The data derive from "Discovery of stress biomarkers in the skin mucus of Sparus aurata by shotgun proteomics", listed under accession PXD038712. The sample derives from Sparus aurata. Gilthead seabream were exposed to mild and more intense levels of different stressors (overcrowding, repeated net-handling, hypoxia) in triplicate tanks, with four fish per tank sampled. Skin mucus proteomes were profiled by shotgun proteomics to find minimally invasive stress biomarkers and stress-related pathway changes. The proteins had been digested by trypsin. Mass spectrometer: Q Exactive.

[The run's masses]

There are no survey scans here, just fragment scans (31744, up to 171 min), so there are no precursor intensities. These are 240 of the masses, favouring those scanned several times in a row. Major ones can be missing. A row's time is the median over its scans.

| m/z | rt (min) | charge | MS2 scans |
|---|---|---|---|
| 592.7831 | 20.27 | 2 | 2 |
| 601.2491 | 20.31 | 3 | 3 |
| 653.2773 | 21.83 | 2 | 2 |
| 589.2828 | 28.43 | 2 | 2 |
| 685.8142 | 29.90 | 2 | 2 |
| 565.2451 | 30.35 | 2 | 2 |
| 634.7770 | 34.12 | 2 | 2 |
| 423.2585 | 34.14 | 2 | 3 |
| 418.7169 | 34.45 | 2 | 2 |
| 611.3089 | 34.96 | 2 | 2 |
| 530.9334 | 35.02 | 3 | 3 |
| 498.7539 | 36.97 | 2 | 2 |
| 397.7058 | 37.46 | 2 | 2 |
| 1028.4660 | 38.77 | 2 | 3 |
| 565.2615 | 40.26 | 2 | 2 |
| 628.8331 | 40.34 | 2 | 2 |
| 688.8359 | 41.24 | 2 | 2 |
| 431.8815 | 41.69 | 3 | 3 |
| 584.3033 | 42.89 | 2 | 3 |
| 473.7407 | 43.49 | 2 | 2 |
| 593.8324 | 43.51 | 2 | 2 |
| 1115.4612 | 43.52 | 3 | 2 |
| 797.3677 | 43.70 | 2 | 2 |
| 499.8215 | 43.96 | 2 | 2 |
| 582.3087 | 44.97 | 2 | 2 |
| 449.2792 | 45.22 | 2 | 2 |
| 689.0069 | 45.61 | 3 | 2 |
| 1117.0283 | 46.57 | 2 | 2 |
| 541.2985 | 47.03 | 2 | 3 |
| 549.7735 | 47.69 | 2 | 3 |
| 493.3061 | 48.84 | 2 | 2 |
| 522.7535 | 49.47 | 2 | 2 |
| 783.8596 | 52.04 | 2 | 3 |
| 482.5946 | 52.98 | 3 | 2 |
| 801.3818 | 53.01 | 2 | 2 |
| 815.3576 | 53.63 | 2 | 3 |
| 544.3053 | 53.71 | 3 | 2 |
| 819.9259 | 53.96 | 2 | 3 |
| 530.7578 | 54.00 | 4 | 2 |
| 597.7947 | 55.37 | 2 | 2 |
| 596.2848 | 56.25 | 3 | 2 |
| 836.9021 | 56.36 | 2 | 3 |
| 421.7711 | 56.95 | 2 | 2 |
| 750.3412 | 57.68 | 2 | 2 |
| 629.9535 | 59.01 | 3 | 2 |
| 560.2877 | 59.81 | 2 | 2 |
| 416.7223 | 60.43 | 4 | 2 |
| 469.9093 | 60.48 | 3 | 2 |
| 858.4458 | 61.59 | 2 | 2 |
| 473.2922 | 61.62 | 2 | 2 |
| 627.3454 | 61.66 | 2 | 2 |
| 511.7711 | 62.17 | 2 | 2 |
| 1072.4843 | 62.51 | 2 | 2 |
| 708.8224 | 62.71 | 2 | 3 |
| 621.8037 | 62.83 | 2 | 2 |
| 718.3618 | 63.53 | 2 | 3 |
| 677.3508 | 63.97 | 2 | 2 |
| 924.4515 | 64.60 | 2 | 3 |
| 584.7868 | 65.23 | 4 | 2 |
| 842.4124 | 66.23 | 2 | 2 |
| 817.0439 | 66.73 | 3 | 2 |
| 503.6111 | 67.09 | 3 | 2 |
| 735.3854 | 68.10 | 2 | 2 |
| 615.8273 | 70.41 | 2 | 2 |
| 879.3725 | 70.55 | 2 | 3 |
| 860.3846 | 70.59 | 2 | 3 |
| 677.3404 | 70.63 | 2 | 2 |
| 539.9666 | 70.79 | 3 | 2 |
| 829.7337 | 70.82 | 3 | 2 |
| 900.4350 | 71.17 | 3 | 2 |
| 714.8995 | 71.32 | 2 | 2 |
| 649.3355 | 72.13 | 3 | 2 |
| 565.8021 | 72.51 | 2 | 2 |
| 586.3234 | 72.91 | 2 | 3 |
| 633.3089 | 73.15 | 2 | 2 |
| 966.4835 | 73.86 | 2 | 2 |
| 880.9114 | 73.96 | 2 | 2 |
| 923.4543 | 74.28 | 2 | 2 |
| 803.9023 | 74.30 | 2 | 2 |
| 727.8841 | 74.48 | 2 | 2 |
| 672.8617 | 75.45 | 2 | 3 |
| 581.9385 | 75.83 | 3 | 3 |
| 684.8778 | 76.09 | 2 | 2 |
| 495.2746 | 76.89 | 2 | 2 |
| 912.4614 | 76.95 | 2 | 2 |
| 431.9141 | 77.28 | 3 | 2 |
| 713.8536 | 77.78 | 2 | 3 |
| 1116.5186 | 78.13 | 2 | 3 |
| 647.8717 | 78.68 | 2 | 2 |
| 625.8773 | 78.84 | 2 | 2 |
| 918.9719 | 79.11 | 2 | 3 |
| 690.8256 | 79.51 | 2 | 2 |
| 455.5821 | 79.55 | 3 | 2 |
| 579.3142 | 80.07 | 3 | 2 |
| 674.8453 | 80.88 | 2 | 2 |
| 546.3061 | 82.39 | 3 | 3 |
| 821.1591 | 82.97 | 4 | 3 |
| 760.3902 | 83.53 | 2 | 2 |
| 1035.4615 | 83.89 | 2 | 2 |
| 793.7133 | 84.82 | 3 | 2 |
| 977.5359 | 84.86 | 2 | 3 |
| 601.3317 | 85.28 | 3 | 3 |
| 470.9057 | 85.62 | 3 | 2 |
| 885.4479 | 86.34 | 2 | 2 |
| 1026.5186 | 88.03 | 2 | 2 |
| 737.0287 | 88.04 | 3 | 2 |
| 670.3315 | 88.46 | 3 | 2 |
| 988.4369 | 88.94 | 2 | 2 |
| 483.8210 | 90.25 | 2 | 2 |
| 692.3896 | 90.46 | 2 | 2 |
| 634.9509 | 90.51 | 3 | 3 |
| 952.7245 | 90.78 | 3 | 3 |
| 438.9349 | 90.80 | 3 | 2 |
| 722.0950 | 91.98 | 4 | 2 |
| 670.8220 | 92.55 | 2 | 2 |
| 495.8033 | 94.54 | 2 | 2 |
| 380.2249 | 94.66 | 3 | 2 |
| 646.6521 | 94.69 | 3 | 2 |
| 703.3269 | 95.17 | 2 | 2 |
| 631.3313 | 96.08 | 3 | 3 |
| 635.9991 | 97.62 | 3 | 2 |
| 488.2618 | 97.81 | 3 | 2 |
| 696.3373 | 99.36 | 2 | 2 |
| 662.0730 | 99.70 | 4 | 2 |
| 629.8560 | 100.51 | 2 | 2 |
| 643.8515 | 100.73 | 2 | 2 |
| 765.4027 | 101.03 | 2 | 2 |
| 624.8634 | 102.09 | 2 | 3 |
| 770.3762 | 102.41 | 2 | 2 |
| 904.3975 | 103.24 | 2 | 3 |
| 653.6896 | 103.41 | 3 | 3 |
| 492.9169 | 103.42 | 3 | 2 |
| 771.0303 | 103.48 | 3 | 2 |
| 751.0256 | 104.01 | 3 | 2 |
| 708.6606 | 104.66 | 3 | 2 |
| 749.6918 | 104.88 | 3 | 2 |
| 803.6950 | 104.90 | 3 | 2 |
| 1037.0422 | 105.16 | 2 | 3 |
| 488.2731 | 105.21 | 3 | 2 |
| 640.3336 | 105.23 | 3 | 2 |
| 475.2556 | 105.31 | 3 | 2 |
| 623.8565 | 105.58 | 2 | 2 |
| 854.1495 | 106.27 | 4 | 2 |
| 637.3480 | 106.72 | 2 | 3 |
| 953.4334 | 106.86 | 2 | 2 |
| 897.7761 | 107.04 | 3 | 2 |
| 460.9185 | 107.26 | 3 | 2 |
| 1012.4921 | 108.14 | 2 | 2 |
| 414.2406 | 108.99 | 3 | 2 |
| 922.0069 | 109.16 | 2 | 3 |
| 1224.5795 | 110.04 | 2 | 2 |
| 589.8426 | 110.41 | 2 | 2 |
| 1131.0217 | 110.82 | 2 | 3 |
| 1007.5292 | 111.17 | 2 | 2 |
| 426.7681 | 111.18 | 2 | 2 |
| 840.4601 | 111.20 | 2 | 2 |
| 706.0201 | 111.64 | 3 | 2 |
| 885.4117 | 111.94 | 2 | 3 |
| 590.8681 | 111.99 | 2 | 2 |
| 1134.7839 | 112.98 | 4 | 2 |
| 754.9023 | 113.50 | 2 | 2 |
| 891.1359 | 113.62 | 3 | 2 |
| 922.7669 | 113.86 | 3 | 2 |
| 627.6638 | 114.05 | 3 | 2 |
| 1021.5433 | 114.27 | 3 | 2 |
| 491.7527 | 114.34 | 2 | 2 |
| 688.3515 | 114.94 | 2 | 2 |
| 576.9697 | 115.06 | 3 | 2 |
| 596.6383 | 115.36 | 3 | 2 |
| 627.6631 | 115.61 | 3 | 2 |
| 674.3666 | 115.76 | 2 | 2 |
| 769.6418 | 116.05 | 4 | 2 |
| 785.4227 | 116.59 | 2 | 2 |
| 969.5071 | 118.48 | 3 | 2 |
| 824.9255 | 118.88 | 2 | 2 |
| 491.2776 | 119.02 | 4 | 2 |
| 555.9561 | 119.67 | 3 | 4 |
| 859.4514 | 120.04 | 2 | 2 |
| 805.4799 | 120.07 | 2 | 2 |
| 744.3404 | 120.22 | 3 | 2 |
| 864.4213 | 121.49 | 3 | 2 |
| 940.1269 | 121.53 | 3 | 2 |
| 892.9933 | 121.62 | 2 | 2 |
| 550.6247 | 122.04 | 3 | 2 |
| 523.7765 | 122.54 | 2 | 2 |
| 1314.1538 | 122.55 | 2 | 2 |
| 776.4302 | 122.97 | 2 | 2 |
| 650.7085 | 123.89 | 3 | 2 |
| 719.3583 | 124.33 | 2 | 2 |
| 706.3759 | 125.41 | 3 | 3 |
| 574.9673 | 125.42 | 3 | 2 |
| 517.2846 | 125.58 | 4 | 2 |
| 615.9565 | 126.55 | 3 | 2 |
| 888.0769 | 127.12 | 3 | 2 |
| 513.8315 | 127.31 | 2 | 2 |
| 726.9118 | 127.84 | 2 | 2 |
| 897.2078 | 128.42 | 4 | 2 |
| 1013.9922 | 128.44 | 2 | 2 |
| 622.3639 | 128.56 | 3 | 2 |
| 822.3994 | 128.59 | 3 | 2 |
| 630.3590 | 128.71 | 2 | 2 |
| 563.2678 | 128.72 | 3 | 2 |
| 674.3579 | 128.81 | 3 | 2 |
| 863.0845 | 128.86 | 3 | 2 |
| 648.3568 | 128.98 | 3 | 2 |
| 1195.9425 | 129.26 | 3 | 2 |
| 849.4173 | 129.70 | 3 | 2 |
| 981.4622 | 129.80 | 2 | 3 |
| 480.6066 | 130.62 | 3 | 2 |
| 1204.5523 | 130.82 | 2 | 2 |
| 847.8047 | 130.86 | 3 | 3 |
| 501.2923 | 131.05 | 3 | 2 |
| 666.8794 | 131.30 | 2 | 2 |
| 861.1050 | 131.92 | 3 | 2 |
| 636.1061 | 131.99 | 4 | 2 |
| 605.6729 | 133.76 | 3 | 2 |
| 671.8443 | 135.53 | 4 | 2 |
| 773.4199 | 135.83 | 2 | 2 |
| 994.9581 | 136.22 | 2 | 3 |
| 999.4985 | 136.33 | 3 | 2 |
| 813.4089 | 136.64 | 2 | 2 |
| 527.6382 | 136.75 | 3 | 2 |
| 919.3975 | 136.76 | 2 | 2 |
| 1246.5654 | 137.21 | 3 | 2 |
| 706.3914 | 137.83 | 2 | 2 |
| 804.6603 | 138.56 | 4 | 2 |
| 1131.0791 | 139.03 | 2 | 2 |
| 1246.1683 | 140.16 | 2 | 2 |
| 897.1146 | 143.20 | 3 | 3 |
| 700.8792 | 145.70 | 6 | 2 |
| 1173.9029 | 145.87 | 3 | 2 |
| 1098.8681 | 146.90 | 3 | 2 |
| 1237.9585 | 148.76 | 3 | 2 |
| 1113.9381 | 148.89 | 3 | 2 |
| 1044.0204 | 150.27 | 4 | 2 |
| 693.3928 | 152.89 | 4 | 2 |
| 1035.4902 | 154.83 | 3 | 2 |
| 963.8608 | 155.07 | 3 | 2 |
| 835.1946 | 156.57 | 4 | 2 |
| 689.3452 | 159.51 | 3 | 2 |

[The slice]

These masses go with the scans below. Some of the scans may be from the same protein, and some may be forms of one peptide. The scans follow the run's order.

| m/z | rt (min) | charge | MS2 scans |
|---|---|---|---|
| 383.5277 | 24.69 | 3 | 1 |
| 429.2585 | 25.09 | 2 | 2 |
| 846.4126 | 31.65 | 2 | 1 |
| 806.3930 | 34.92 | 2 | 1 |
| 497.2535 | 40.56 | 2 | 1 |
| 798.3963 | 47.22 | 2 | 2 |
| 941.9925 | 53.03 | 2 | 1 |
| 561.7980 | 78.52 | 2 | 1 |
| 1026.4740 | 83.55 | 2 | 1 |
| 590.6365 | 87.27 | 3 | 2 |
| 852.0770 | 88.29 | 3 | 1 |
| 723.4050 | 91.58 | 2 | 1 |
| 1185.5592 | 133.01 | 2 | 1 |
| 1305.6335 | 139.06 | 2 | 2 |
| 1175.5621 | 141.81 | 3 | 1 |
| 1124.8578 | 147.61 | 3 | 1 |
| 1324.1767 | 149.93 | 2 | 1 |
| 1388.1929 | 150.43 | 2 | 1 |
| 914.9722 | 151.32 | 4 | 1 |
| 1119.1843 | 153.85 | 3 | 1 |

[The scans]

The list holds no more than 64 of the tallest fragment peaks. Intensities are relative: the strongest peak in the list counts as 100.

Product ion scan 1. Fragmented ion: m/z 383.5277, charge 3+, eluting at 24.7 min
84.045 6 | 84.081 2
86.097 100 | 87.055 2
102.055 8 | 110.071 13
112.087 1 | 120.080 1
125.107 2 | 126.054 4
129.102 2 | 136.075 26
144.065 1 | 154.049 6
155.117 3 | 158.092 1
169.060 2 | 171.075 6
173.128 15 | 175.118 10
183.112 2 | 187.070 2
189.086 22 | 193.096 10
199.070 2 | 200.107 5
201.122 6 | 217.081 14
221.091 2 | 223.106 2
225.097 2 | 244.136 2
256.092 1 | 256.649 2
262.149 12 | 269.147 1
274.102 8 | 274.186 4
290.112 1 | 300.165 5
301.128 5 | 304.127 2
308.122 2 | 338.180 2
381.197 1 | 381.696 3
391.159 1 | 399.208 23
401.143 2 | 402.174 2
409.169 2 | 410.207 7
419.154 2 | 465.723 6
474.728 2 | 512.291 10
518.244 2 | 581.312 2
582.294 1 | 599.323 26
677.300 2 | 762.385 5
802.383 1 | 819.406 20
Leading candidate: LSEGYSIHSR
Confidence: 99%
Protein: Proteasome subunit beta (PSMB1, A0A671U3W2)
Identified fragments: imm. E-H2O at 84.045 | imm. L/I at 86.097 | imm. E at 102.055 | imm. H at 110.071 | imm. R-NH3 at 112.087 | imm. Y at 136.075 | y1-NH3+ at 158.092 | internal-EG-H2O at 169.060 | a2+ at 173.128 | y1+ at 175.118 | b2-H2O+ at 183.112 | internal-EG at 187.070 | internal-SE-CO at 189.086 | internal-GY-CO at 193.096 | internal-SE-H2O at 199.070 | y3++ at 200.107 | b2+ at 201.122 | internal-SE at 217.081 | internal-GY at 221.091 | internal-HS at 225.097 | y2-H2O+ at 244.136 | internal-SEG-H2O at 256.092 | y4++ at 256.649 | y2+ at 262.149 | internal-SEG at 274.102 | internal-GYS-H2O at 290.112 | y5++ at 300.165 | internal-GYS at 308.122 | internal-SIH at 338.180 | y3-H2O+ at 381.197 | y6++ at 381.696 | y3+ at 399.208 | y7++ at 410.207 | y8-H2O++ at 465.723 | y8++ at 474.728 | y4+ at 512.291 | y9++ at 518.244 | y5-H2O+ at 581.312 | y5-NH3+ at 582.294 | y5+ at 599.323 | y6+ at 762.385 | y7-NH3+ at 802.383 | y7+ at 819.406

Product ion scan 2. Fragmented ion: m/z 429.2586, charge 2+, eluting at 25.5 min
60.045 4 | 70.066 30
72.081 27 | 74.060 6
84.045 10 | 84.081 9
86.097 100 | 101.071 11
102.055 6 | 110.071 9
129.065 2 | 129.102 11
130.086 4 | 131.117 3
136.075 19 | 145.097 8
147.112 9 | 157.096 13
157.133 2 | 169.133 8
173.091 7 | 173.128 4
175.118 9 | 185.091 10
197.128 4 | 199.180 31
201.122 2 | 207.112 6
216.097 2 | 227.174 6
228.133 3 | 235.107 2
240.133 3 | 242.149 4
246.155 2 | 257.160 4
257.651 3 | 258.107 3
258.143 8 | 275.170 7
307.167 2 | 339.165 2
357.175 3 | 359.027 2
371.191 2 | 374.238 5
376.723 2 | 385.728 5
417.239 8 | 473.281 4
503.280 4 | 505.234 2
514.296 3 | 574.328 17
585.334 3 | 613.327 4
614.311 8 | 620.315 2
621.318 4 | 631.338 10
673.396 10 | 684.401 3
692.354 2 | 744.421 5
Leading candidate: LLQEVQK
Confidence: 99%
Protein: Translocase of outer mitochondrial membrane 34 (tomm34, A0A671URR4)
Identified fragments: imm. V at 72.081 | imm. E-H2O at 84.045 | imm. K-NH3 at 84.081 | imm. L/I at 86.097 | imm. Q at 101.071 | imm. E at 102.055 | y1-H2O+ at 129.102 | y1-NH3+ at 130.086 | y1+ at 147.112 | a2+ at 199.180 | b2+ at 227.174 | internal-VQ at 228.133 | internal-LQ at 242.149 | y2-H2O+ at 257.160 | internal-QE at 258.107 | y2-NH3+ at 258.143 | y2+ at 275.170 | y5-H2O++ at 307.167 | internal-QEV-H2O at 339.165 | internal-QEV at 357.175 | internal-LQE at 371.191 | y3+ at 374.238 | y4+ at 503.280 | y5-H2O+ at 613.327 | y5-NH3+ at 614.311 | y5+ at 631.338 | y6+ at 744.421

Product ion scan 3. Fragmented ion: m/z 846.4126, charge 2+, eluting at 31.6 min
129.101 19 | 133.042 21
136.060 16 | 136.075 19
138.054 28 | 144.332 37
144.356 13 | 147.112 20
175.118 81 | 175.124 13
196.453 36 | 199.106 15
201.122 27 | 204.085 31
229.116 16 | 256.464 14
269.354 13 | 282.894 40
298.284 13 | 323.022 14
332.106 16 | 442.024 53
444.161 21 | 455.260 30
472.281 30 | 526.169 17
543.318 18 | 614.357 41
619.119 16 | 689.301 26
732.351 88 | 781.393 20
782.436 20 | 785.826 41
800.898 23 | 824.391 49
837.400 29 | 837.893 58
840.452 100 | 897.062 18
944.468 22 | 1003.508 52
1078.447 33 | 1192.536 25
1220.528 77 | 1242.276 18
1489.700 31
Leading candidate: VEC[+57.0215]GSRYPEAAPTVR
Confidence: 99%
Protein: Ubiquitin-conjugating enzyme E2 variant 2 (UBE2V2, A0A671UKY6)
Identified fragments: imm. C(cam) at 133.042 | imm. Y at 136.075 | y1+ at 175.118 | internal-PT at 199.106 | a2+ at 201.122 | b2+ at 229.116 | y4-NH3+ at 455.260 | y4+ at 472.281 | y5+ at 543.318 | y6+ at 614.357 | b6+ at 689.301 | y13++ at 732.351 | precursor-H2O++ at 837.400 | precursor-NH3++ at 837.893 | y8+ at 840.452 | y9+ at 1003.508 | b9+ at 1078.447 | a11+ at 1192.536 | b11+ at 1220.528

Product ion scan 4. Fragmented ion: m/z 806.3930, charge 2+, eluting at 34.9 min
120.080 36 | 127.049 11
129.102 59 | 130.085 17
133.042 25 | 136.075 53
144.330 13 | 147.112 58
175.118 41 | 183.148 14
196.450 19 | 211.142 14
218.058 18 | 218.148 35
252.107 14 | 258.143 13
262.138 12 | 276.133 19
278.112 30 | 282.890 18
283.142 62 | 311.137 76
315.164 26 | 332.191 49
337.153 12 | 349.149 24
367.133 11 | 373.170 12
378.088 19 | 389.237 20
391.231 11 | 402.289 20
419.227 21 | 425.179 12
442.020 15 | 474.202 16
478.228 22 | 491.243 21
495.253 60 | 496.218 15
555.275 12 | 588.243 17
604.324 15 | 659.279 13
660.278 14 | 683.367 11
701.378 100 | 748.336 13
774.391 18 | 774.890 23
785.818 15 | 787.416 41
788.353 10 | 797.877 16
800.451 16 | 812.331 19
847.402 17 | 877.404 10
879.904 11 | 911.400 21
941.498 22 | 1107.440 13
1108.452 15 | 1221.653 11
Leading candidate: NM[+15.9949]EGVQHVPLTQDK
Confidence: 98%
Protein: Proteasome subunit beta (PSMB1, A0A671U3W2)
Identified fragments: y1-H2O+ at 129.102 | y1-NH3+ at 130.085 | y1+ at 147.112 | y2+ at 262.138 | y3-NH3+ at 373.170 | y4+ at 491.243 | b9-NH3++ at 496.218 | internal-PLTQD at 555.275 | y5+ at 604.324 | y6-H2O+ at 683.367 | y6+ at 701.378 | b7-CH4SO+ at 748.336 | precursor-CH4SO++ at 774.391 | precursor-CH4SO++ isotope at 774.890 | precursor-NH3++ at 797.877 | y7+ at 800.451 | b7+ at 812.331 | b8-CH4SO+ at 847.402 | b8+ at 911.400 | y11+ at 1221.653

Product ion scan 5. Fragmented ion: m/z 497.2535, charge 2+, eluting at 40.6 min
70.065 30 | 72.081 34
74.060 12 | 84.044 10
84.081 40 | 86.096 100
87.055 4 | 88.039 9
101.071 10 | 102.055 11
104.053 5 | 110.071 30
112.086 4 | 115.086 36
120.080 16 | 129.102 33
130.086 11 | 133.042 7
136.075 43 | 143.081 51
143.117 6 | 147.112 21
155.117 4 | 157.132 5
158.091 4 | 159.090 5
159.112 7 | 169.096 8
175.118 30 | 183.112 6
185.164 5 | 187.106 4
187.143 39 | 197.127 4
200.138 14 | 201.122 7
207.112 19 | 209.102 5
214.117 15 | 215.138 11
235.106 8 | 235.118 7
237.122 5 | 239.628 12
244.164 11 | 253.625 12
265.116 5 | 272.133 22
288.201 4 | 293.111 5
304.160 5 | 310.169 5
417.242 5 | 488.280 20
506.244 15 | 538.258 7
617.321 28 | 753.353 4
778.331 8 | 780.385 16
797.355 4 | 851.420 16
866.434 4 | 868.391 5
Leading candidate: AAAYEALER
Confidence: 99%
Protein: Translocase of outer mitochondrial membrane 34 (tomm34, A0A671URR4)
Identified fragments: imm. E-H2O at 84.044 | imm. L/I at 86.096 | imm. E at 102.055 | imm. R-NH3 at 112.086 | a2+ at 115.086 | imm. Y at 136.075 | b2+ at 143.081 | y1-NH3+ at 158.091 | y1+ at 175.118 | b3+ at 214.117 | y2+ at 304.160 | y3+ at 417.242 | y4+ at 488.280 | y5+ at 617.321 | y6+ at 780.385 | y7+ at 851.420
Probable second peptide in the scan: RDPHLAC[+57.0215]VAYER (3+, m/z 496.25): b2+ at 272.133 | b4+ at 506.244 | y4+ at 538.258 | y6+ at 797.355 | y7+ at 868.391

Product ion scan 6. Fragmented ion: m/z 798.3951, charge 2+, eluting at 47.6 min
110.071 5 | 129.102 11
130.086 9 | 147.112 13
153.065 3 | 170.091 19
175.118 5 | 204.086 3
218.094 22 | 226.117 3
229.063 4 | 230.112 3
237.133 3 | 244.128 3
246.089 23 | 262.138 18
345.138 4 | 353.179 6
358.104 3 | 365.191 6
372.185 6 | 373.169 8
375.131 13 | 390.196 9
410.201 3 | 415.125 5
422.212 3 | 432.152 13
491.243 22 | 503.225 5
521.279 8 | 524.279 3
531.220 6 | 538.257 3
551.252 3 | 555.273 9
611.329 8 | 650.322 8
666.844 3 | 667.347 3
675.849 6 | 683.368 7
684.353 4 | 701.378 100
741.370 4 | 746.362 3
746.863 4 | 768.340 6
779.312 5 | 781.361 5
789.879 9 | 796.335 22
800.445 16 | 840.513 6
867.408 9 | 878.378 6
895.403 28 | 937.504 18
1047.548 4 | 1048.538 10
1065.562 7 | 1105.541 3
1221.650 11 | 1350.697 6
Against scan 4, the neutral mass is about 16.00 Da lighter. Recurring here: scan 4's y1+, y2+, y4+, y6+, y7+ and y11+. Moved by the same mass: scan 4's b7+ to 796.335, b8+ to 895.403.
Leading candidate: NMEGVQHVPLTQDK
Confidence: 99%
Protein: Proteasome subunit beta (PSMB1, A0A671U3W2)
Identified fragments: imm. H at 110.071 | y1-H2O+ at 129.102 | y1-NH3+ at 130.086 | y1+ at 147.112 | a2+ at 218.094 | b2-NH3+ at 229.063 | internal-TQ at 230.112 | internal-HV at 237.133 | y2-H2O+ at 244.128 | b2+ at 246.089 | y2+ at 262.138 | internal-TQD at 345.138 | b3-NH3+ at 358.104 | internal-VQH at 365.191 | y3-H2O+ at 372.185 | y3-NH3+ at 373.169 | b3+ at 375.131 | y3+ at 390.196 | b4-NH3+ at 415.125 | internal-GVQH at 422.212 | b4+ at 432.152 | y4+ at 491.243 | a5+ at 503.225 | y9-H2O++ at 524.279 | b5+ at 531.220 | internal-PLTQD at 555.273 | y11++ at 611.329 | y12-H2O++ at 666.844 | y12-H2O++ isotope at 667.347 | y12++ at 675.849 | y6-H2O+ at 683.368 | y6-NH3+ at 684.353 | y6+ at 701.378 | y13++ at 741.370 | a7+ at 768.340 | b7-NH3+ at 779.312 | precursor-NH3++ at 789.879 | b7+ at 796.335 | y7+ at 800.445 | a8+ at 867.408 | b8-NH3+ at 878.378 | b8+ at 895.403 | y8+ at 937.504 | y9-H2O+ at 1047.548 | y9-NH3+ at 1048.538 | y9+ at 1065.562 | b10+ at 1105.541 | y11+ at 1221.650 | y12+ at 1350.697

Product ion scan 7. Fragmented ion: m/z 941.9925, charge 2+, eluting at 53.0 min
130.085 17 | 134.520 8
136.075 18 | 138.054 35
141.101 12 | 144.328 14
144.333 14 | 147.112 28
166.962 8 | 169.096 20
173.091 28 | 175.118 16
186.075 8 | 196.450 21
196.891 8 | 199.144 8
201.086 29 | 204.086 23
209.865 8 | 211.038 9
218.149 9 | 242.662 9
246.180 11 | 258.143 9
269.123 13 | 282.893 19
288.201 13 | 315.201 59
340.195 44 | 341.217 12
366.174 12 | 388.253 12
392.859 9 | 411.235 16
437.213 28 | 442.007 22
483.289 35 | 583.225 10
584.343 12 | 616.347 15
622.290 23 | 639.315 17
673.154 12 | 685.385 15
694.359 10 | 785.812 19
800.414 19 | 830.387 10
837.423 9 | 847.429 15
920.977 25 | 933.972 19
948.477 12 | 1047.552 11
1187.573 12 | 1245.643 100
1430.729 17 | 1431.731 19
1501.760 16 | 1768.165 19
Leading candidate: PAGRAGQPTVTSGSPMAAVK
Confidence: 99%
Protein: Dynein light intermediate chain (DYNC1LI2, A0A671TMC1)
Identified fragments: y1-NH3+ at 130.085 | a2+ at 141.101 | y1+ at 147.112 | b2+ at 169.096 | y2+ at 246.180 | y4+ at 388.253 | y6+ at 616.347 | y9+ at 847.429 | y10+ at 948.477 | y11+ at 1047.552 | y13+ at 1245.643 | y15+ at 1430.729 | y15+ isotope at 1431.731 | y16+ at 1501.760

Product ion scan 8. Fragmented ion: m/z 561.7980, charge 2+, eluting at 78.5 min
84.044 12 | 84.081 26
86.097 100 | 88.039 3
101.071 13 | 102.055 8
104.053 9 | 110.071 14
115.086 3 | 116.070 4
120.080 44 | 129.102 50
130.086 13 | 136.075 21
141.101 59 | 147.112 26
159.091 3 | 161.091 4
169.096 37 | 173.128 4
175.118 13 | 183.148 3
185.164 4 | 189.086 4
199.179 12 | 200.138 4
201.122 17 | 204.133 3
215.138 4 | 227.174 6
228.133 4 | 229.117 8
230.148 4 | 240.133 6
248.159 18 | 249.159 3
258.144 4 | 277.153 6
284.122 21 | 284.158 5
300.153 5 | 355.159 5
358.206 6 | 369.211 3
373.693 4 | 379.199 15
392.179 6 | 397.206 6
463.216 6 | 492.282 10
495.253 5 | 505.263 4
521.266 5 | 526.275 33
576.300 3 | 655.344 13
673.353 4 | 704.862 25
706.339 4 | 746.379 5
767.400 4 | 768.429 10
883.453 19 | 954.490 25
Leading candidate: APADLYLMTK
Confidence: 99%
Protein: Argininosuccinate synthase (ASS1, A0A671YST2)
Identified fragments: imm. K-NH3 at 84.081 | imm. L/I at 86.097 | imm. D at 88.039 | imm. M at 104.053 | y1-H2O+ at 129.102 | y1-NH3+ at 130.086 | imm. Y at 136.075 | a2+ at 141.101 | y1+ at 147.112 | b2+ at 169.096 | internal-DL-CO at 201.122 | internal-DL at 229.117 | y2-H2O+ at 230.148 | b3+ at 240.133 | y2+ at 248.159 | internal-LY-CO at 249.159 | internal-LY at 277.153 | internal-PAD at 284.122 | internal-ADL at 300.153 | b4+ at 355.159 | y3+ at 379.199 | internal-DLY at 392.179 | internal-PADL at 397.206 | internal-ADLY at 463.216 | y4+ at 492.282 | internal-DLYL at 505.263 | y9++ at 526.275 | y5+ at 655.344 | internal-PADLYL at 673.353 | y6+ at 768.429 | y7+ at 883.453 | y8+ at 954.490

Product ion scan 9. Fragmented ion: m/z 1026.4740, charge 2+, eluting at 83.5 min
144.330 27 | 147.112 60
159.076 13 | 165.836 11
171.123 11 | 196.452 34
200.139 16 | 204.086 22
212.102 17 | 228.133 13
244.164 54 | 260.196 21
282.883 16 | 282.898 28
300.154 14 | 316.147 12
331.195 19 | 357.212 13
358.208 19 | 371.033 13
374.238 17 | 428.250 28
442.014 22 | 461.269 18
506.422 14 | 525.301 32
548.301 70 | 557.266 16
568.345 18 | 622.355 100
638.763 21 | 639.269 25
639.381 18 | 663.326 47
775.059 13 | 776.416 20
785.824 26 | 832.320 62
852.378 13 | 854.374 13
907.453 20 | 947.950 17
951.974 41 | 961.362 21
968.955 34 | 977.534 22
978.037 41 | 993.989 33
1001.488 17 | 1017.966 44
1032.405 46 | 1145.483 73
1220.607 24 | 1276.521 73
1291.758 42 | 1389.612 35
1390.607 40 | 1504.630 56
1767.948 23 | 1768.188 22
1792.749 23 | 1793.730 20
Leading candidate: DAVRDC[+57.0215]DEALMIDSSNIK
Confidence: 99%
Protein: Translocase of outer mitochondrial membrane 34 (tomm34, A0A671URR4)
Identified fragments: y1+ at 147.112 | a2+ at 159.076 | internal-NI-CO at 200.139 | internal-NI at 228.133 | y2+ at 260.196 | internal-IDS at 316.147 | y3-NH3+ at 357.212 | y3+ at 374.238 | y4+ at 461.269 | y5+ at 548.301 | b5+ at 557.266 | b11++ at 638.763 | b11++ isotope at 639.269 | y6+ at 663.326 | y7+ at 776.416 | b7+ at 832.320 | y8+ at 907.453 | b8+ at 961.362 | y17++ at 968.955 | b9+ at 1032.405 | b10+ at 1145.483 | y11+ at 1220.607 | b11+ at 1276.521 | b12+ at 1389.612 | b12+ isotope at 1390.607 | b13+ at 1504.630 | b16+ at 1792.749

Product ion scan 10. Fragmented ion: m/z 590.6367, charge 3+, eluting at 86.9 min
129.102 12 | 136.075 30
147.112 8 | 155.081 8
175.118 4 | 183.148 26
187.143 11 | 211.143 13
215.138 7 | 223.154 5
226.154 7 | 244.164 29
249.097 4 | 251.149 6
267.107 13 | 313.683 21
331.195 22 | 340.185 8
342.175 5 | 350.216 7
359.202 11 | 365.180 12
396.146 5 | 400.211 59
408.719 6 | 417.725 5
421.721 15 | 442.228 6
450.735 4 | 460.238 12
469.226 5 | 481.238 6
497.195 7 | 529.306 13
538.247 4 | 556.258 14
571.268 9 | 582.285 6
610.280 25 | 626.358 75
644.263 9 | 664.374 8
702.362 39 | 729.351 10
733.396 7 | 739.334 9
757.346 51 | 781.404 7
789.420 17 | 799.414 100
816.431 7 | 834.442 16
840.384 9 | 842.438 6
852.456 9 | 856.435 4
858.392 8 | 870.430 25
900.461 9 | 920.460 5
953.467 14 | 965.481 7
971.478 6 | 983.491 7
Leading candidate: LTEHEFLTPLEESPK
Confidence: 99%
Protein: Rho GDP-dissociation inhibitor 1 (ARHGDIA, A0A671YPH1)
Identified fragments: y1-H2O+ at 129.102 | y1+ at 147.112 | internal-PL-CO at 183.148 | a2+ at 187.143 | internal-PL at 211.143 | b2+ at 215.138 | y2-H2O+ at 226.154 | y2+ at 244.164 | internal-EH-H2O at 249.097 | internal-EH at 267.107 | y3+ at 331.195 | internal-PLE at 340.185 | internal-EHE at 396.146 | y7++ at 400.211 | y4-H2O+ at 442.228 | y8++ at 450.735 | y4+ at 460.238 | internal-PLEE at 469.226 | b4+ at 481.238 | internal-TEHE at 497.195 | internal-PLEES at 556.258 | y5-H2O+ at 571.268 | a5+ at 582.285 | b5+ at 610.280 | y6+ at 702.362 | a6+ at 729.351 | b6-H2O+ at 739.334 | b6+ at 757.346 | y7-H2O+ at 781.404 | y7+ at 799.414 | a7+ at 842.438 | b7+ at 870.430 | y8+ at 900.461 | b8-H2O+ at 953.467 | b8+ at 971.478

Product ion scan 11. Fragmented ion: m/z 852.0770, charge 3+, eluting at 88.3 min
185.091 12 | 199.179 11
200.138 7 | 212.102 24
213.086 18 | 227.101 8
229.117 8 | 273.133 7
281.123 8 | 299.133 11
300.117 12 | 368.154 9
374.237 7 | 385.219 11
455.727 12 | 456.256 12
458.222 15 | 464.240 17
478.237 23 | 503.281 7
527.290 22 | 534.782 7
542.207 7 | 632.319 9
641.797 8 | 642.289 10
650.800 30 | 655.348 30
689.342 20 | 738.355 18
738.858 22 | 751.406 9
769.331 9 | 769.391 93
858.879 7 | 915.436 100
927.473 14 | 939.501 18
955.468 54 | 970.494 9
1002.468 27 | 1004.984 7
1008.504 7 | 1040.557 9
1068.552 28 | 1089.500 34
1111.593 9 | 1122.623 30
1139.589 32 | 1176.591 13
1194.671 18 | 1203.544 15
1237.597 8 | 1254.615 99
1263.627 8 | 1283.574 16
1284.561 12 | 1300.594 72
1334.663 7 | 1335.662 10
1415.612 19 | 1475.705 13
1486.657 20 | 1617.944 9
Leading candidate: RIDAAQNWLADPNSSPEGEENIK
Confidence: 99%
Protein: Vinculin (VCL, A0A671YIS2)
Identified fragments: internal-SP at 185.091 | internal-PN at 212.102 | internal-DP at 213.086 | internal-PE at 227.101 | internal-ID at 229.117 | internal-PNS-H2O at 281.123 | internal-PNS at 299.133 | y3+ at 374.237 | b3+ at 385.219 | b4+ at 456.256 | y8++ at 458.222 | b8++ at 478.237 | y4+ at 503.281 | b5+ at 527.290 | b9++ at 534.782 | internal-PEGEE at 542.207 | y5+ at 632.319 | y12-H2O++ at 641.797 | y12-NH3++ at 642.289 | y12++ at 650.800 | b6+ at 655.348 | y6+ at 689.342 | b7+ at 769.391 | y8+ at 915.436 | a8+ at 927.473 | b8+ at 955.468 | y9+ at 1002.468 | a9+ at 1040.557 | b9+ at 1068.552 | y10+ at 1089.500 | a10+ at 1111.593 | b10+ at 1139.589 | y11+ at 1203.544 | b11-NH3+ at 1237.597 | b11+ at 1254.615 | y12-NH3+ at 1283.574 | y12+ at 1300.594 | y13+ at 1415.612 | y14+ at 1486.657

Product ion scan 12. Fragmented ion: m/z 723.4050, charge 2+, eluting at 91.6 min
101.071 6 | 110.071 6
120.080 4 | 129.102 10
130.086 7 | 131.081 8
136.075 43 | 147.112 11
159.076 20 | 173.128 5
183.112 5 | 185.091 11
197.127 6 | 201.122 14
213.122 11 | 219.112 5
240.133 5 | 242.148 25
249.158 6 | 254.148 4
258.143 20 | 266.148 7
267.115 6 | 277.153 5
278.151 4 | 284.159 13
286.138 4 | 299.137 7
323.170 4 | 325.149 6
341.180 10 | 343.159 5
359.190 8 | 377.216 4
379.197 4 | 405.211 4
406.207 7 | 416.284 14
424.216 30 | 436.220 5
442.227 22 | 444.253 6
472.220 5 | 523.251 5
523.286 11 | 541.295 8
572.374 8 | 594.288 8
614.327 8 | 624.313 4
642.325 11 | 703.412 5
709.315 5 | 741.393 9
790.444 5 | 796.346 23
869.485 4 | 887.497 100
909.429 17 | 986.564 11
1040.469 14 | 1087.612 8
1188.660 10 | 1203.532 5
Leading candidate: SAVTTVPSMGVGLVK
Confidence: 99%
Protein: Zgc:153675 (zgc:153675, A0A671XZS8)
Identified fragments: y1-H2O+ at 129.102 | y1-NH3+ at 130.086 | a2+ at 131.081 | y1+ at 147.112 | b2+ at 159.076 | internal-VT-CO at 173.128 | internal-VT-H2O at 183.112 | internal-PS at 185.091 | internal-VP at 197.127 | internal-VT at 201.122 | b3-H2O+ at 240.133 | b3+ at 258.143 | internal-VPS-H2O at 266.148 | internal-VPS at 284.159 | b4-H2O+ at 341.180 | b4+ at 359.190 | y4+ at 416.284 | b5-H2O+ at 442.227 | y9++ at 444.253 | internal-PSMGV at 472.220 | b6-H2O+ at 541.295 | y6+ at 572.374 | y7+ at 703.412 | y8+ at 790.444 | y9-H2O+ at 869.485 | y9+ at 887.497 | y10+ at 986.564 | y11+ at 1087.612 | y12+ at 1188.660

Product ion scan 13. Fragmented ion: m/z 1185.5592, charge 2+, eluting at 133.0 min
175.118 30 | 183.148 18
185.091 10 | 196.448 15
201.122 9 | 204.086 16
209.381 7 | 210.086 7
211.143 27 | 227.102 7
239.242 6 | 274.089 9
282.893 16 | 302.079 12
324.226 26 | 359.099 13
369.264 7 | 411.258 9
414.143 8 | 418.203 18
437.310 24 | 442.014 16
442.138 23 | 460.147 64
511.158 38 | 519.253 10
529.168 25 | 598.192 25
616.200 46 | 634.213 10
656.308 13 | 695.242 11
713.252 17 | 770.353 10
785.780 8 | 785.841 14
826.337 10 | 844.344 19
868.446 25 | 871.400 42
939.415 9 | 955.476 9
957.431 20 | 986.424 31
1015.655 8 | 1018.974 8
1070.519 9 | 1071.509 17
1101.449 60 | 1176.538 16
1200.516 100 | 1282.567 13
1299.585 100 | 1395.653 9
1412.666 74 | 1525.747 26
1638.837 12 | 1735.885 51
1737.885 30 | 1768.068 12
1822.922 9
Leading candidate: unknown

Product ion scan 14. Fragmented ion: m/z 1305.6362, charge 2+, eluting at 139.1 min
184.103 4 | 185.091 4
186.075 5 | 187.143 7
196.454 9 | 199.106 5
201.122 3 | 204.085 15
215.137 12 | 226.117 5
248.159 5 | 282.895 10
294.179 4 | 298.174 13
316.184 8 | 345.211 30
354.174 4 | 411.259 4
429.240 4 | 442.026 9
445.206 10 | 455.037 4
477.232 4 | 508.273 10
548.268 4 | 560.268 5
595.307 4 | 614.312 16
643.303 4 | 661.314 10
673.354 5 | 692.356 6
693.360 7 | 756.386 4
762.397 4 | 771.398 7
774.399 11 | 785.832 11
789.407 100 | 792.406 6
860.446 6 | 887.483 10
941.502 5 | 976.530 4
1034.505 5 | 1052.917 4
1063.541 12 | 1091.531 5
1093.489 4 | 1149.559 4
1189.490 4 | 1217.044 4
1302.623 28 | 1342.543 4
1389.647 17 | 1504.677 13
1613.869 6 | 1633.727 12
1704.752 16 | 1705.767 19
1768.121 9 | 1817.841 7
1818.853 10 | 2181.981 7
Leading candidate: unassigned

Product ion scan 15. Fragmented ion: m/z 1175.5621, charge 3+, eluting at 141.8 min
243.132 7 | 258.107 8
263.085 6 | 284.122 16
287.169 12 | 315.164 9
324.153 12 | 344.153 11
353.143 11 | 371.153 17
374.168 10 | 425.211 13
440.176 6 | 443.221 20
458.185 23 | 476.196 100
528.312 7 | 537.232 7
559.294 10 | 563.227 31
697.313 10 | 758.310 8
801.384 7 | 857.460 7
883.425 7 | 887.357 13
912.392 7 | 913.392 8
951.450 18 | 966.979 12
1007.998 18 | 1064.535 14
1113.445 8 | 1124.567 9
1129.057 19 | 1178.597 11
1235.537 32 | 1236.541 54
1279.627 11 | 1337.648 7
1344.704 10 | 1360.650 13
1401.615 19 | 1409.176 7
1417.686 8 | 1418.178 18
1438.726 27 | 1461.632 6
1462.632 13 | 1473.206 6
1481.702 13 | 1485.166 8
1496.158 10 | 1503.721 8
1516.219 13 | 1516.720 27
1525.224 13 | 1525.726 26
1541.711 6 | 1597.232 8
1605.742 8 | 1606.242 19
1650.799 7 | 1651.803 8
Leading candidate: SGAVGAITSLYFRDPDHNLIEVSNYNQSPEGSS
Confidence: 90%
Protein: Glyoxalase domain-containing protein 5 (GLOD5, A0A671W9D7)
Identified fragments: internal-PEG at 284.122 | a4+ at 287.169 | b4+ at 315.164 | internal-SPEG at 371.153 | b6-H2O+ at 425.211 | b6+ at 443.221 | y5-H2O+ at 458.185 | y5+ at 476.196 | y6+ at 563.227 | b10+ at 857.460 | b18++ at 951.450 | b19++ at 1007.998 | b20++ at 1064.535 | b21++ at 1129.057 | b22++ at 1178.597 | b25++ at 1360.650 | b26-NH3++ at 1409.176 | b26++ at 1417.686 | b26++ isotope at 1418.178 | b14+ at 1438.726 | b27-NH3++ at 1473.206 | b27++ at 1481.702 | y26++ at 1485.166 | b28-H2O++ at 1516.219 | b28-NH3++ at 1516.720 | b28++ at 1525.224 | b28++ isotope at 1525.726 | y27++ at 1541.711 | y29-NH3++ at 1597.232 | y29++ at 1605.742 | y29++ isotope at 1606.242 | b16+ at 1650.799 | b16+ isotope at 1651.803
Probable second peptide in the scan: IEEEEQEPEPPEPFEYIDE (2+, m/z 1174.50): b2+ at 243.132 | y2+ at 263.085 | b6+ at 758.310 | b7+ at 887.357 | y7+ at 912.392 | b9+ at 1113.445 | y10+ at 1235.537 | y12+ at 1461.632

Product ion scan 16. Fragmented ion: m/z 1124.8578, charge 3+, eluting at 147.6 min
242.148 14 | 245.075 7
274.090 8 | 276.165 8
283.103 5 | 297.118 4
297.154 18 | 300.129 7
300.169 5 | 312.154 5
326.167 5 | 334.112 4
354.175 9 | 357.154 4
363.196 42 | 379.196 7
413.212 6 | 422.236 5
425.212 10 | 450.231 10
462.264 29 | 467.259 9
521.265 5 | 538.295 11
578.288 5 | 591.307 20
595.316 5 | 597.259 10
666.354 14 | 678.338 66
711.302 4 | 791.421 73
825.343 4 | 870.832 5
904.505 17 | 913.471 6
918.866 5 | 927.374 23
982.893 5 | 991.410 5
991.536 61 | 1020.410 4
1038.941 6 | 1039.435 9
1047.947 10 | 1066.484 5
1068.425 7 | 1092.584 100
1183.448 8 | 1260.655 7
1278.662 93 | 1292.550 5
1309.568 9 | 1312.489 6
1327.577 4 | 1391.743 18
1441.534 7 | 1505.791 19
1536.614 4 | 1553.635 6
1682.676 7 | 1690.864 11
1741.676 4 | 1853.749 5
Leading candidate: QLPGAAGAGDNNNEDEEGQNLWTSILSEVSTR
Confidence: 99%
Protein: Dynein light intermediate chain (DYNC1LI2, A0A671TMC1)
Identified fragments: b2+ at 242.148 | internal-ED at 245.075 | y2+ at 276.165 | internal-PGAA at 297.154 | internal-GQN at 300.129 | internal-LW at 300.169 | internal-PGAAG at 354.175 | y3+ at 363.196 | b4-NH3+ at 379.196 | internal-GQNL at 413.212 | internal-PGAAGA at 425.212 | b5-NH3+ at 450.231 | y4+ at 462.264 | b5+ at 467.259 | b6-NH3+ at 521.265 | b6+ at 538.295 | b7-NH3+ at 578.288 | y5+ at 591.307 | b7+ at 595.316 | b8+ at 666.354 | y6+ at 678.338 | y7+ at 791.421 | y8+ at 904.505 | y9+ at 991.536 | b12+ at 1066.484 | y10+ at 1092.584 | y11-H2O+ at 1260.655 | y11+ at 1278.662 | b14-NH3+ at 1292.550 | b14+ at 1309.568 | y12+ at 1391.743 | y13+ at 1505.791 | b16-NH3+ at 1536.614 | b16+ at 1553.635 | b17+ at 1682.676 | y15+ at 1690.864

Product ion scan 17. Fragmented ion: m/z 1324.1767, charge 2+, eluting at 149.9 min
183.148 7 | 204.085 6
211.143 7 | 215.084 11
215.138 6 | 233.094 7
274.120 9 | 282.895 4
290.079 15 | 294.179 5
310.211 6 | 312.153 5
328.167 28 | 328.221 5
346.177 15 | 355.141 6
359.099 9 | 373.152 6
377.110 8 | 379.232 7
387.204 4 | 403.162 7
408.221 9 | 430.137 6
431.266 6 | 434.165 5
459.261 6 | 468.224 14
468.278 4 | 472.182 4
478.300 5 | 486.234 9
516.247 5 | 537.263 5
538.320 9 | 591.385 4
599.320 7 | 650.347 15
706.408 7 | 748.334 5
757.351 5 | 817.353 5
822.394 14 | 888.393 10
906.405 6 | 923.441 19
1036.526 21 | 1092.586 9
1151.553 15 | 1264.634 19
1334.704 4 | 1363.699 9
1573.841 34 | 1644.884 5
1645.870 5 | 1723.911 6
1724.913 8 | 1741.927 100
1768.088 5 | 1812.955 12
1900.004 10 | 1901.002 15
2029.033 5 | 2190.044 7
Leading candidate: MTLLC[+57.0215]ESAPAPLVLDLTGDLENFK
Confidence: 99%
Protein: Rho GDP-dissociation inhibitor 1 (ARHGDIA, A0A671YPH1)
Identified fragments: internal-PL-CO at 183.148 | internal-PL at 211.143 | b2-H2O+ at 215.084 | internal-TL at 215.138 | b2+ at 233.094 | internal-LC[+57.0215] at 274.120 | internal-C[+57.0215]E at 290.079 | y2+ at 294.179 | internal-PLV at 310.211 | b3-H2O+ at 328.167 | internal-TLL at 328.221 | b3+ at 346.177 | internal-C[+57.0215]ES-H2O at 359.099 | internal-C[+57.0215]ES at 377.110 | internal-PAPL at 379.232 | internal-LLC[+57.0215] at 387.204 | internal-LC[+57.0215]E at 403.162 | y3+ at 408.221 | a4+ at 431.266 | b4+ at 459.261 | internal-PAPLV at 478.300 | internal-LLC[+57.0215]E at 516.247 | y4+ at 537.263 | internal-PLVLD at 538.320 | internal-PAPLVL at 591.385 | y5+ at 650.347 | b6+ at 748.334 | b7-H2O+ at 817.353 | y7+ at 822.394 | b8-H2O+ at 888.393 | b8+ at 906.405 | y8+ at 923.441 | y9+ at 1036.526 | y10+ at 1151.553 | y11+ at 1264.634 | y12+ at 1363.699 | y14+ at 1573.841 | y15+ at 1644.884 | y16-H2O+ at 1723.911 | y16-H2O+ isotope at 1724.913 | y16+ at 1741.927 | y17+ at 1812.955 | y18+ at 1900.004 | y18+ isotope at 1901.002 | y19+ at 2029.033

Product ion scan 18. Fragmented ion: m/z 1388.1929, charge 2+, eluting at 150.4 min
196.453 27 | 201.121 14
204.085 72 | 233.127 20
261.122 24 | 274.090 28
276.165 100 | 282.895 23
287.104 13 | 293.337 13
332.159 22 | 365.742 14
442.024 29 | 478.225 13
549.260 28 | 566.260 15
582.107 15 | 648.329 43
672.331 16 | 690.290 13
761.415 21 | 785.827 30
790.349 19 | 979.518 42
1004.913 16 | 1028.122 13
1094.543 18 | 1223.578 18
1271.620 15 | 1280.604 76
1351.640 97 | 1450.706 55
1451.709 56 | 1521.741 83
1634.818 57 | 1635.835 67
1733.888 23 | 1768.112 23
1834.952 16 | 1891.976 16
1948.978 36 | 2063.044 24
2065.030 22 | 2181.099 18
Leading candidate: FSPYAFNGGTVLAVAGEDFAIVASDTR
Confidence: 90%
Protein: Proteasome subunit beta (PSMB1, A0A671U3W2)
Identified fragments: internal-TV at 201.121 | internal-PY-CO at 233.127 | internal-PY at 261.122 | y2+ at 276.165 | b3+ at 332.159 | y4+ at 478.225 | y5+ at 549.260 | b5+ at 566.260 | y6+ at 648.329 | y7+ at 761.415 | y9+ at 979.518 | y10+ at 1094.543 | y11+ at 1223.578 | y12+ at 1280.604 | y13+ at 1351.640 | y14+ at 1450.706 | y14+ isotope at 1451.709 | y15+ at 1521.741 | y16+ at 1634.818 | y16+ isotope at 1635.835 | y17+ at 1733.888 | y18+ at 1834.952 | y19+ at 1891.976 | y20+ at 1948.978 | y21+ at 2063.044

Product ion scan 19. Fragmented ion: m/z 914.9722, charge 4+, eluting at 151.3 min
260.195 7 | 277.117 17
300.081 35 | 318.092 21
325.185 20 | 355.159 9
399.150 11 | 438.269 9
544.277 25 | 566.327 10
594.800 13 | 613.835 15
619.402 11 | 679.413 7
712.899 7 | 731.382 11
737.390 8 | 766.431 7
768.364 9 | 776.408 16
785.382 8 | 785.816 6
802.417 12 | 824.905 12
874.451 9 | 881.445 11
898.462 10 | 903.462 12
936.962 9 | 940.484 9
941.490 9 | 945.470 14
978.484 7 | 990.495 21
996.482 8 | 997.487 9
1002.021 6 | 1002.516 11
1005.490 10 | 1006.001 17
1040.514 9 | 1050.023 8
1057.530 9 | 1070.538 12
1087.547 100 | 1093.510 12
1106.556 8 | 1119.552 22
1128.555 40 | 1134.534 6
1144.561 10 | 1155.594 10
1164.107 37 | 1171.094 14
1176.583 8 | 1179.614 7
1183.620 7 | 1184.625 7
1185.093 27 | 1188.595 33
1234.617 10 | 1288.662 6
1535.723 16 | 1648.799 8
Leading candidate: ASAYMDNALRPLHQLLTDSTGLVTPSTAQEWLR with an M+1 precursor
Confidence: 90%
Protein: Conserved oligomeric Golgi complex subunit 2 (COG2, A0A671TSV0)
Identified fragments: y9++ at 544.277 | y10++ at 594.800 | y5+ at 731.382 | y6-NH3+ at 785.382 | y6+ at 802.417 | y7+ at 903.462 | y8+ at 990.495 | b18-NH3++ at 997.487 | b18++ at 1006.001 | b19-H2O++ at 1040.514 | y9+ at 1087.547 | b10+ at 1093.510 | b21-H2O++ at 1119.552 | b21++ at 1128.555 | b22-NH3++ at 1176.583 | b22++ at 1185.093 | y10+ at 1188.595 | b23++ at 1234.617

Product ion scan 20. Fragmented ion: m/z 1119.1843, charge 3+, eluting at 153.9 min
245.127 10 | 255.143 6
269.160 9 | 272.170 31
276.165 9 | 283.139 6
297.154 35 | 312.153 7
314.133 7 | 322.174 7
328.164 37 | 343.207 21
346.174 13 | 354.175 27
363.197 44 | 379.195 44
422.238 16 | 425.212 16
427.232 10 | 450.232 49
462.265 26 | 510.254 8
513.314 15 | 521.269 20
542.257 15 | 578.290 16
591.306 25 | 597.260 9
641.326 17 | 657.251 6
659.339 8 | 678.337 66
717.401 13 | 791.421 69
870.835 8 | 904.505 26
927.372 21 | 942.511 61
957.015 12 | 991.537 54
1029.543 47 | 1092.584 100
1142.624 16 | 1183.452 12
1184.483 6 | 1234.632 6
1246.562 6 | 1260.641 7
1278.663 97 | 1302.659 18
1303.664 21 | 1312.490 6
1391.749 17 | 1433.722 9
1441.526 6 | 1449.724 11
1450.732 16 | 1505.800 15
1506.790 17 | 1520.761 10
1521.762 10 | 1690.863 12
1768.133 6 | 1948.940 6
Against scan 16, the neutral mass is about 17.02 Da lighter. Recurring here: scan 16's y7+, y8+, y9+, y10+, y11+, y12+, y13+ and y15+. Moved by the same mass: scan 16's b5+ to 450.232, b6+ to 521.269, b7+ to 578.290.
Leading candidate: [-17.0265]-QLPGAAGAGDNNNEDEEGQNLWTSILSEVSTR
Confidence: 99%
Protein: Dynein light intermediate chain (DYNC1LI2, A0A671TMC1)
Identified fragments: y2+ at 276.165 | internal-PGAA at 297.154 | b3+ at 322.174 | y3-NH3+ at 346.174 | internal-PGAAG at 354.175 | y3+ at 363.197 | b4+ at 379.195 | a5+ at 422.238 | internal-PGAAGA at 425.212 | b5+ at 450.232 | y4+ at 462.265 | b6+ at 521.269 | b7+ at 578.290 | y5+ at 591.306 | y6+ at 678.337 | y7+ at 791.421 | y8+ at 904.505 | y9+ at 991.537 | y10+ at 1092.584 | y11-H2O+ at 1260.641 | y11+ at 1278.663 | y12+ at 1391.749 | y13+ at 1505.800 | y15+ at 1690.863 | y17+ at 1948.940
Probable second peptide in the scan: DVPFTVPDTITTWETEAFC[+57.0215]LSPQGFGLAPR (3+, m/z 1118.21): y2+ at 272.170 | b3+ at 312.153 | y3+ at 343.207 | y5+ at 513.314 | b6+ at 659.339 | y7+ at 717.401 | y9+ at 942.511 | y10+ at 1029.543 | y11+ at 1142.624 | y12+ at 1302.659 | y13+ at 1449.724 | y14+ at 1520.761

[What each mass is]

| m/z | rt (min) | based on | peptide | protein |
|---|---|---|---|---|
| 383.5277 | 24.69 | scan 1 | LSEGYSIHSR | PSMB1 |
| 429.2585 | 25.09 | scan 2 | LLQEVQK | tomm34 |
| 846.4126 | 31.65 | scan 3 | VEC[+57.0215]GSRYPEAAPTVR | UBE2V2 |
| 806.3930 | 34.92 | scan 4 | NM[+15.9949]EGVQHVPLTQDK | PSMB1 |
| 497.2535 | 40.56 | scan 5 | AAAYEALER | tomm34 |
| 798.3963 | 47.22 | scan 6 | NMEGVQHVPLTQDK | PSMB1 |
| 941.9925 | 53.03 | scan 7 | PAGRAGQPTVTSGSPMAAVK | DYNC1LI2 |
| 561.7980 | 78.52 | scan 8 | APADLYLMTK | ASS1 |
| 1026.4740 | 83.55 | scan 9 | DAVRDC[+57.0215]DEALMIDSSNIK | tomm34 |
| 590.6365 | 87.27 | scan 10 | LTEHEFLTPLEESPK | ARHGDIA |
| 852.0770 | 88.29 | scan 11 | RIDAAQNWLADPNSSPEGEENIK | VCL |
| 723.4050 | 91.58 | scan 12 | SAVTTVPSMGVGLVK | Zgc:153675 (A0A671XZS8) |
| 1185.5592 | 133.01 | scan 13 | unknown | - |
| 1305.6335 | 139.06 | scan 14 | unknown | - |
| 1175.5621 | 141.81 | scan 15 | SGAVGAITSLYFRDPDHNLIEVSNYNQSPEGSS | GLOD5 |
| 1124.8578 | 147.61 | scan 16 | QLPGAAGAGDNNNEDEEGQNLWTSILSEVSTR | DYNC1LI2 |
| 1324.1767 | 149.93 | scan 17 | MTLLC[+57.0215]ESAPAPLVLDLTGDLENFK | ARHGDIA |
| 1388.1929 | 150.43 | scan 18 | FSPYAFNGGTVLAVAGEDFAIVASDTR | PSMB1 |
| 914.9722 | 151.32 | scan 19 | ASAYMDNALRPLHQLLTDSTGLVTPSTAQEWLR with an M+1 precursor | COG2 |
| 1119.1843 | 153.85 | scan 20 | [-17.0265]-QLPGAAGAGDNNNEDEEGQNLWTSILSEVSTR | DYNC1LI2 |

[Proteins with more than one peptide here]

- Scans 1, 4, 6 and 18: 3 peptides of Proteasome subunit beta (PSMB1, A0A671U3W2). These scans cover residues 26-62 and 181-194 of its 237 residues.
- Scans 2, 5 and 9: 3 peptides of Translocase of outer mitochondrial membrane 34 (tomm34, A0A671URR4). These scans cover residues 99-107, 253-270 and 308-314 of its 316 residues.
- Scans 7, 16 and 20: 2 peptides of Dynein light intermediate chain (DYNC1LI2, A0A671TMC1). These scans cover residues 8-39 and 371-390 of its 494 residues.
- Scans 10 and 17: 2 peptides of Rho GDP-dissociation inhibitor 1 (ARHGDIA, A0A671YPH1). These scans cover residues 75-98 and 153-167 of its 204 residues.